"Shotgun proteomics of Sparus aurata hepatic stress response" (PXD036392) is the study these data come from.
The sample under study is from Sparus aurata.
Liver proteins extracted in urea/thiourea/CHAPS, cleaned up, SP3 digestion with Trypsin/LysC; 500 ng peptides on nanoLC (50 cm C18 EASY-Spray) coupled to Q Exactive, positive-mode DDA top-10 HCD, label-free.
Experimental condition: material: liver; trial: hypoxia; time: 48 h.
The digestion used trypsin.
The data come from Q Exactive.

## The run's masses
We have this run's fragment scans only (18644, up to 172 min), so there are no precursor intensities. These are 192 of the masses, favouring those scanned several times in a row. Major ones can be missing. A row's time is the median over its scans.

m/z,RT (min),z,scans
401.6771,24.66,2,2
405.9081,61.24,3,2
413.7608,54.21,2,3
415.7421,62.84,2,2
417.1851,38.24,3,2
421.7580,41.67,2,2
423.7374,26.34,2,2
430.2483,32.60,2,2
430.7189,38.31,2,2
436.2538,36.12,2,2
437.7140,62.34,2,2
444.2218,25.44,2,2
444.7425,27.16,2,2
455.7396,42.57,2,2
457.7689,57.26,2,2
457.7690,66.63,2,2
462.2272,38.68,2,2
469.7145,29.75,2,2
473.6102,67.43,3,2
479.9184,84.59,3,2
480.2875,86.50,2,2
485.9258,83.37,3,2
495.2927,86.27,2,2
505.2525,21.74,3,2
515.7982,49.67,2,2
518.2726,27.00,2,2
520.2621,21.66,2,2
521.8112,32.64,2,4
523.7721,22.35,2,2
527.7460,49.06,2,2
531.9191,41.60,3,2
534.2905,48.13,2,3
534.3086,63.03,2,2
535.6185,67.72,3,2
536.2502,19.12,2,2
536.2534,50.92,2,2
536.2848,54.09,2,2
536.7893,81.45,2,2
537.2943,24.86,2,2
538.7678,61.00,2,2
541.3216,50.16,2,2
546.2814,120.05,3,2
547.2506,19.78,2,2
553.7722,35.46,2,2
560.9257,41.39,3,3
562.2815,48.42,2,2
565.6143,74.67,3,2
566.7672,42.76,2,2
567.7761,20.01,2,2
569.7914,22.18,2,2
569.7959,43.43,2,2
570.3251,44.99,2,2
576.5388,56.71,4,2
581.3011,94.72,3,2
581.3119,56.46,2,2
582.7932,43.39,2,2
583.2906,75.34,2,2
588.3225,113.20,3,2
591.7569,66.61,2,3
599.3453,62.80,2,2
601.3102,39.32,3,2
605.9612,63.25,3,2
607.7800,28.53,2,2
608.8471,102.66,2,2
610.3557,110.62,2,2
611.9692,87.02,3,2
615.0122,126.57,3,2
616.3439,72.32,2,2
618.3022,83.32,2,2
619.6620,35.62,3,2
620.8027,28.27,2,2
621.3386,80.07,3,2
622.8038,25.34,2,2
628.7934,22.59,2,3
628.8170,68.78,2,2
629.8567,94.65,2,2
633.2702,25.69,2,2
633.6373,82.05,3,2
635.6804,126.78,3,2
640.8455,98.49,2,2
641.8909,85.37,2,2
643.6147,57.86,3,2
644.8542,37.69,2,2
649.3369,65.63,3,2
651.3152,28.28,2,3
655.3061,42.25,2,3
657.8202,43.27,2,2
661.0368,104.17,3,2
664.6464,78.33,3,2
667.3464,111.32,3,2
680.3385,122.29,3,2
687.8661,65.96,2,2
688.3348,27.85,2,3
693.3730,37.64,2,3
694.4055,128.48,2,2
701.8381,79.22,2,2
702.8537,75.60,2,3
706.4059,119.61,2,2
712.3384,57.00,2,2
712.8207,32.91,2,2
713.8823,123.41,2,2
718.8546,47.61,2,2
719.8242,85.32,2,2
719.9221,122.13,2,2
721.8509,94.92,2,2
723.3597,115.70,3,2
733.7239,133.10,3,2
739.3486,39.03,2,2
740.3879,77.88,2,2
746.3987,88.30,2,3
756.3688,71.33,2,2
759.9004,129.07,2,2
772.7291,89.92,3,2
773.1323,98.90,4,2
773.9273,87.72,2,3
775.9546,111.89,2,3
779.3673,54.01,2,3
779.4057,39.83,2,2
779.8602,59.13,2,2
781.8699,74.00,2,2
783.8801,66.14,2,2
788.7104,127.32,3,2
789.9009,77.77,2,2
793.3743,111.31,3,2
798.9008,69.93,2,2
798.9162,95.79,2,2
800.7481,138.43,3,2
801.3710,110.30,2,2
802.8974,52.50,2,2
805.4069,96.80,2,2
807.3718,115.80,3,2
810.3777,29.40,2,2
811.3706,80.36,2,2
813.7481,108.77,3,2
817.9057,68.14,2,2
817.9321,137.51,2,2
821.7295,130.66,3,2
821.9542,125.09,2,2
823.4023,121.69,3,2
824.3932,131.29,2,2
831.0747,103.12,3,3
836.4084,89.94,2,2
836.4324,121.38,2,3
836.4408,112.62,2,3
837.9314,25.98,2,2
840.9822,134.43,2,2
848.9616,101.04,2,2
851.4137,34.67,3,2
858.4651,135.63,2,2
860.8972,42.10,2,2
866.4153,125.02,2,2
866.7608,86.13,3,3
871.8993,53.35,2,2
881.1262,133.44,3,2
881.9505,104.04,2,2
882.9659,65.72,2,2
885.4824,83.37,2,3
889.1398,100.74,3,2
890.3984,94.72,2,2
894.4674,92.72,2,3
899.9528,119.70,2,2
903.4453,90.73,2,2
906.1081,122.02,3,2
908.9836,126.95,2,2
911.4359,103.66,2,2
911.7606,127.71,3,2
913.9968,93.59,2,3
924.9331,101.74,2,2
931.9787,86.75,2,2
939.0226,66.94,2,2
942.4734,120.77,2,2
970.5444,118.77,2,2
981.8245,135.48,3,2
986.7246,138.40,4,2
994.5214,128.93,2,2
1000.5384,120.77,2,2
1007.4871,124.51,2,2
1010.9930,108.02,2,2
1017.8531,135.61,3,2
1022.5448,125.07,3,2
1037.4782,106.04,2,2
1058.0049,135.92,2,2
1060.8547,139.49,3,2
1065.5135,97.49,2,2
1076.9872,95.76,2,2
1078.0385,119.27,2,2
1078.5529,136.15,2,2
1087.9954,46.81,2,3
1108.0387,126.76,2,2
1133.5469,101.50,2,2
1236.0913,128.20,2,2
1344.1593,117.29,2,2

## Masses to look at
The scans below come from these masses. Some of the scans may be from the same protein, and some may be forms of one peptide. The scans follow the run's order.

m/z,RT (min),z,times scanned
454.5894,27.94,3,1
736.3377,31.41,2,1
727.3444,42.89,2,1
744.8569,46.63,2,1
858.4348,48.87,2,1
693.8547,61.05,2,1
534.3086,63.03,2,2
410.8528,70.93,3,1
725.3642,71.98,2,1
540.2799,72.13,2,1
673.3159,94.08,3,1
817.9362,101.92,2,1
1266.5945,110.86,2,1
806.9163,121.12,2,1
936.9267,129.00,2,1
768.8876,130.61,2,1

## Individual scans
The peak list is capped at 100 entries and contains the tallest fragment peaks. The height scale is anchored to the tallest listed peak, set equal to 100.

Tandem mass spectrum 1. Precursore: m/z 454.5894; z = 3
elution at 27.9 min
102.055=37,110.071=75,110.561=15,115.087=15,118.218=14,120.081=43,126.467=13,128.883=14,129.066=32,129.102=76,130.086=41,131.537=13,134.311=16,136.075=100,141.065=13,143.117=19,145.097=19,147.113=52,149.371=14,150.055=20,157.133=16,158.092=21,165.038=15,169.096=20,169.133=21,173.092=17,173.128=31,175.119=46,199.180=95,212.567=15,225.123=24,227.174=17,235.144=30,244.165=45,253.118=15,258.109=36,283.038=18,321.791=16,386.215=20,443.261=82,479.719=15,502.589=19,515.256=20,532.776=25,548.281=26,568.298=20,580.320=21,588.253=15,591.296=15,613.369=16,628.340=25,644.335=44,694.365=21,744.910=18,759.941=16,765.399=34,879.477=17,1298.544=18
Sequence: IIAGELANHPQAK
Certainty: near certain, 99%
Annotated peaks:
147.11 y1
443.26 y4
580.32 y5
694.37 y6
765.40 y7
532.78 y10++
568.30 y11++
227.17 b2
129.10 y1-H2O
130.09 y1-NH3
199.18 a2
258.11 int AGE
102.06 imm. E
110.07 imm. H

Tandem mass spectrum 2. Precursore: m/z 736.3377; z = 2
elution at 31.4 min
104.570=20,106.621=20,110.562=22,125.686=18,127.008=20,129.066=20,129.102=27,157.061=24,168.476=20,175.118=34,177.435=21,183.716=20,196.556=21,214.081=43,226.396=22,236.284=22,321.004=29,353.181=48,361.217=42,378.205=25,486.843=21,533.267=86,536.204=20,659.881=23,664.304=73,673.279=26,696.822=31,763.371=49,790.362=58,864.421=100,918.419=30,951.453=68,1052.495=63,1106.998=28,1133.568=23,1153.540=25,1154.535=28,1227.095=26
Sequence: SSGSTTSTVMGDSVR
Certainty: near certain, 99%
Annotated peaks:
175.12 y1
361.22 y3
533.27 y5
664.30 y6
763.37 y7
864.42 y8
951.45 y9
1052.50 y10
1153.54 y11
157.06 b2-H2O
214.08 b3-H2O
790.36 b9-H2O
1154.54 y11 iso1

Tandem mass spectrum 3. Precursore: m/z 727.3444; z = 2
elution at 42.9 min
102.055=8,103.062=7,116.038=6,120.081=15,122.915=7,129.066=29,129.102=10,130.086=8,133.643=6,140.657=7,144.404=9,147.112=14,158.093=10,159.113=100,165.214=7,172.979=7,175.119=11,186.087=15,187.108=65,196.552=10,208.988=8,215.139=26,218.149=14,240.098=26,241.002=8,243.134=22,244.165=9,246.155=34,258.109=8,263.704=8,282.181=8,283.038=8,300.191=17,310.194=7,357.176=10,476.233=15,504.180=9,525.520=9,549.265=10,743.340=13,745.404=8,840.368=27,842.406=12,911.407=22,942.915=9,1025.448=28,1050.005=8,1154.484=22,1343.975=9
Sequence: SVLENANSYEEAK
Certainty: near certain, 99%
Annotated peaks:
147.11 y1
218.15 y2
476.23 y4
840.37 y7
911.41 y8
1025.45 y9
1154.48 y10
187.11 b2
300.19 b3
129.10 y1-H2O
130.09 y1-NH3
282.18 b3-H2O
159.11 a2
158.09 int NA-CO
186.09 int NA
215.14 int LE-CO
243.13 int LE
357.18 int LEN
102.06 imm. E

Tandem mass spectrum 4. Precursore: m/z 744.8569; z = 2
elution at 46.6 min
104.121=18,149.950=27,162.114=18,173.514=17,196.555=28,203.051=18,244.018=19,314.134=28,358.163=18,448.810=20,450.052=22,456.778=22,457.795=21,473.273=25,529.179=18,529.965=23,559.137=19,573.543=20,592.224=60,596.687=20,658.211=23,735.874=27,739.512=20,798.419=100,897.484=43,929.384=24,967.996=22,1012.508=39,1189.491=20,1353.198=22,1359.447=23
Sequence: (ac)-M(ox)SSLDFANALFSK
Certainty: toss-up, 60%
Other contenders: anything else (toss-up, 40%)
Annotated peaks:
897.48 y8
1012.51 y9
592.22 b5

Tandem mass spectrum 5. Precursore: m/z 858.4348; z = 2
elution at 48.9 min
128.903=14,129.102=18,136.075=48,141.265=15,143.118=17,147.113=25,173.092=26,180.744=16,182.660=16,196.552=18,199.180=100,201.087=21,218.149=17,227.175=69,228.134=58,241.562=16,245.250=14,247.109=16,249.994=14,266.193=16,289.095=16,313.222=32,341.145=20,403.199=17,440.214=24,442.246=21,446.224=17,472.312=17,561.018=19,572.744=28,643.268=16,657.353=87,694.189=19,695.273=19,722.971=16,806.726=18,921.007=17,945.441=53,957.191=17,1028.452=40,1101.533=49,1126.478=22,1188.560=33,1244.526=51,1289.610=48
Sequence: LIAETSGVC(cam)QPDQVAK
Certainty: near certain, 99%
Annotated peaks:
147.11 y1
218.15 y2
657.35 y6
945.44 y8
1101.53 y10
1188.56 y11
1289.61 y12
227.18 b2
129.10 y1-H2O
199.18 a2
341.15 int QPD
440.21 int PDQV

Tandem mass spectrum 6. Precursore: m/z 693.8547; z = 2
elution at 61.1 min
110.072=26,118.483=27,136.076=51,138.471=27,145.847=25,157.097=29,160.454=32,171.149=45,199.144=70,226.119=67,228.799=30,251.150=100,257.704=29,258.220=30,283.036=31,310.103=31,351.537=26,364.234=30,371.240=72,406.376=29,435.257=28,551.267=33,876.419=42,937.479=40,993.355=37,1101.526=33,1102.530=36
Sequence: VVSPQFGADDPVR
Certainty: very likely, 90%
Annotated peaks:
371.24 y3
876.42 y8
1101.53 y10
551.27 y10++
199.14 b2
171.15 a2
1102.53 y10 iso1

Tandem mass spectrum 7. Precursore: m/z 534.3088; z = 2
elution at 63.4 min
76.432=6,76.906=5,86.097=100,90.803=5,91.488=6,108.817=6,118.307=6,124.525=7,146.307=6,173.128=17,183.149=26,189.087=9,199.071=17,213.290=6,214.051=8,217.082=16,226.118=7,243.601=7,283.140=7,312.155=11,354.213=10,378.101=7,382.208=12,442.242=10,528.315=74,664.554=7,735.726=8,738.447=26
Sequence: DTIPIPAGGVK
Certainty: very likely, 90%
Annotated peaks:
528.32 y6
738.45 y8
217.08 b2
199.07 b2-H2O
312.16 b3-H2O
189.09 a2
226.12 int PAG
283.14 int PAGG
382.21 int PAGGV
86.10 imm. L/I

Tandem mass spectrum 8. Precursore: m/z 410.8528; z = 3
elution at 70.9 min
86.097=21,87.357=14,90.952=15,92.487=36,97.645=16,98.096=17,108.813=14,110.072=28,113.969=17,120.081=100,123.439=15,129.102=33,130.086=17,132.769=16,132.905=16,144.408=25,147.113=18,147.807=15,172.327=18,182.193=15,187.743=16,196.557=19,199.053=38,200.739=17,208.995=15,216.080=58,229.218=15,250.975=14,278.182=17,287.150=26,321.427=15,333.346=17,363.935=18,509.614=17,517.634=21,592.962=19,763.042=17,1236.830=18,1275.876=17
Sequence: KMYGC(cam)NIC(cam)GK
Certainty: toss-up, 60%
Other contenders: anything else (toss-up, 40%)
Annotated peaks:
147.11 y1
129.10 y1-H2O
130.09 y1-NH3
86.10 imm. L/I

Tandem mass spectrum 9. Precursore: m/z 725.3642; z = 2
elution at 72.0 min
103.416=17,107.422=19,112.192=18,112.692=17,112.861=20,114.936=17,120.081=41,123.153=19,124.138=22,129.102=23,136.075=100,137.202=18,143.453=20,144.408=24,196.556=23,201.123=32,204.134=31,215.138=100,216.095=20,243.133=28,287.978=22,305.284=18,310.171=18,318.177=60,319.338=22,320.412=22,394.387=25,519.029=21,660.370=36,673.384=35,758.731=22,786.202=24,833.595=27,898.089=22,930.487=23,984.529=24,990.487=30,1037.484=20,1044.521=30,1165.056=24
Sequence: EIYNEQELLNGK
Certainty: near certain, 99%
Annotated peaks:
204.13 y2
318.18 y3
673.38 y6
930.49 y8
1044.52 y9
243.13 b2
129.10 y1-H2O
215.14 a2
136.08 imm. Y

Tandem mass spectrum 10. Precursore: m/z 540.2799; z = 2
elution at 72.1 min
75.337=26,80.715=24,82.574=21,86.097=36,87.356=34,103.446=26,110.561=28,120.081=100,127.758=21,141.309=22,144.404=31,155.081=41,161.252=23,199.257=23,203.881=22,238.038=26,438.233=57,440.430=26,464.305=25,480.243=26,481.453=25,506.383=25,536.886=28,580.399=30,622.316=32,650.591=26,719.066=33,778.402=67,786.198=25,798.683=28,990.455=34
Sequence: FGPGVAAFADK
Certainty: very likely, 90%
Annotated peaks:
480.24 y4
622.32 y6
778.40 y8
438.23 y9++
120.08 imm. F

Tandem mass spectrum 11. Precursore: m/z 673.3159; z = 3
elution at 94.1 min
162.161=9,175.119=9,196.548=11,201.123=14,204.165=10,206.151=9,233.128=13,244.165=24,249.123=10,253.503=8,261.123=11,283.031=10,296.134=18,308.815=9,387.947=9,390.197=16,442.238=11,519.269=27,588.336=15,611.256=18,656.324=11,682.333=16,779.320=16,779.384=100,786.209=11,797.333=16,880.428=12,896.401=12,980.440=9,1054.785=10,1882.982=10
Sequence: TGHWEWVNQTPYVMNR
Certainty: near certain, 99%
Annotated peaks:
175.12 y1
519.27 y4
682.33 y5
779.38 y6
390.20 y6++
880.43 y7
296.13 b3
611.26 b5
797.33 b6
896.40 b7
779.32 b6-H2O
233.13 int PY-CO
261.12 int PY

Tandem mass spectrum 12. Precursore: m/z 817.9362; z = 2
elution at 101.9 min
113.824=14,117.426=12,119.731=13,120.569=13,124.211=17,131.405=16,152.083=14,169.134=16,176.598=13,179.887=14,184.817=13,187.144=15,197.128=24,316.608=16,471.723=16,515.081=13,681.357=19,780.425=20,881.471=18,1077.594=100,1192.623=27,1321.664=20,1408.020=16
Sequence: LTVEDPVTVEYITR
Certainty: very likely, 90%
Annotated peaks:
681.36 y5
780.43 y6
881.47 y7
1077.59 y9
1192.62 y10
1321.66 y11
197.13 b2-H2O
187.14 a2

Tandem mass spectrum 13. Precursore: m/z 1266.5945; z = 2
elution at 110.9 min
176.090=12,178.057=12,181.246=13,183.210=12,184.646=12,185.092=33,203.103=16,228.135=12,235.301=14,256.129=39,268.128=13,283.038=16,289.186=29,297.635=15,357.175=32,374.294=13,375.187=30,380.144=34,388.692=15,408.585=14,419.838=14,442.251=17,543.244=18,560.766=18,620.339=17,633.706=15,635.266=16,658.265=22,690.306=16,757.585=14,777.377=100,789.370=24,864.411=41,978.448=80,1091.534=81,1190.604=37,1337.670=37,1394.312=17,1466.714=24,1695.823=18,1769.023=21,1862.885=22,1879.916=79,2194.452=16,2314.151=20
Sequence: TTATYDPSTQEFVINSPDFEAAK
Certainty: near certain, 99%
Annotated peaks:
289.19 y3
777.38 y7
864.41 y8
978.45 y9
1091.53 y10
1190.60 y11
1337.67 y12
1466.71 y13
1695.82 y15
1879.92 y17
203.10 b2
375.19 b4
789.37 y14-NH3++
1862.89 y17-NH3
185.09 b2-H2O
256.13 b3-H2O
357.18 b4-H2O
635.27 b6-H2O
228.14 int IN
380.14 int TYD
543.24 int PSTQE
690.31 int PSTQEF

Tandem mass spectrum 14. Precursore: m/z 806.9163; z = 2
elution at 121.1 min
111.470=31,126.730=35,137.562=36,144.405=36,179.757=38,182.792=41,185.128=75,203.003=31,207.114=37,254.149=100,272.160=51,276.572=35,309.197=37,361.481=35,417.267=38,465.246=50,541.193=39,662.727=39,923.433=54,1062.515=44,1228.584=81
Sequence: LASITGFSEELGNFK
Certainty: very likely, 90%
Annotated peaks:
465.25 y4
923.43 y8
1228.58 y11
185.13 b2
272.16 b3
254.15 b3-H2O

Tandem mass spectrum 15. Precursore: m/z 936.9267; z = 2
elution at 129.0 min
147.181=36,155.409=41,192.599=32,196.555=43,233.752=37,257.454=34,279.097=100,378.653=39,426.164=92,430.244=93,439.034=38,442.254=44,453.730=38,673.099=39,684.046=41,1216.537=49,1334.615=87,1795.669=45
Sequence: YDFLTQEETMANPWK
Certainty: very likely, 90%
Annotated peaks:
430.24 y3
1334.62 y11
279.10 b2
426.16 b3
1216.54 y10-NH3

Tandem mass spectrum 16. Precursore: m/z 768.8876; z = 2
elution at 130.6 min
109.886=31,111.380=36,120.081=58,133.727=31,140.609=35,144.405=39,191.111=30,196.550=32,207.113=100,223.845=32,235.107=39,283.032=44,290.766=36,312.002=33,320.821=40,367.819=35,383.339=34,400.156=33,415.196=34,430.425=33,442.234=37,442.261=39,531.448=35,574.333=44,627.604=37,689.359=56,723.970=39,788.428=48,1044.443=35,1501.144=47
Sequence: SFSGEQLVDWLQK
Certainty: very likely, 90%
Annotated peaks:
574.33 y4
689.36 y5
788.43 y6
235.11 b2
442.26 y7-H2O++
207.11 a2
415.20 int DWL
120.08 imm. F

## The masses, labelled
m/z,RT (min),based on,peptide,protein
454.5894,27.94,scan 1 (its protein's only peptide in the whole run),IIAGELANHPQAK,SCFD2 (rests on one peptide)
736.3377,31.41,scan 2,SSGSTTSTVMGDSVR,si:dkey-91i10.3
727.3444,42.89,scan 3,SVLENANSYEEAK,ASAH1
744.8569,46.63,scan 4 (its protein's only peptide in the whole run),(ac)-M(ox)SSLDFANALFSK (uncertain),"HOXB8, if the peptide is right (rests on one peptide)"
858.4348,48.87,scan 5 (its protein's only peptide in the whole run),LIAETSGVC(cam)QPDQVAK,KDSR (rests on one peptide)
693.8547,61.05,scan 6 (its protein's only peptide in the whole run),VVSPQFGADDPVR,SCRN2 (rests on one peptide)
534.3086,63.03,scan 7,DTIPIPAGGVK,phosphoenolpyruvate carboxykinase (GTP) (A0A671VLK4)
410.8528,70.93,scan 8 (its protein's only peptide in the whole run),KMYGC(cam)NIC(cam)GK (uncertain),"C2H2-type domain-containing protein (A0A671WYW9), if the peptide is right (rests on one peptide)"
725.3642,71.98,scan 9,EIYNEQELLNGK,eif3ea
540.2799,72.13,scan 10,FGPGVAAFADK,ATP5PB
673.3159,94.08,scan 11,TGHWEWVNQTPYVMNR,CLEC10A
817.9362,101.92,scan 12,LTVEDPVTVEYITR,PSMA8
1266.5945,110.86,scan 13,TTATYDPSTQEFVINSPDFEAAK,ACOX3
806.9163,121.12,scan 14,LASITGFSEELGNFK,MOGS
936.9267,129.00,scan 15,YDFLTQEETMANPWK,ACOX3
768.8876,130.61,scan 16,SFSGEQLVDWLQK,Zgc:152951 (A0A671XD13)

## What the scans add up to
- Scans 13 and 15: 2 peptides of Acyl-coenzyme A oxidase (ACOX3, A0A671WKM5). These scans cover residues 94-108 and 179-201 of its 707 residues.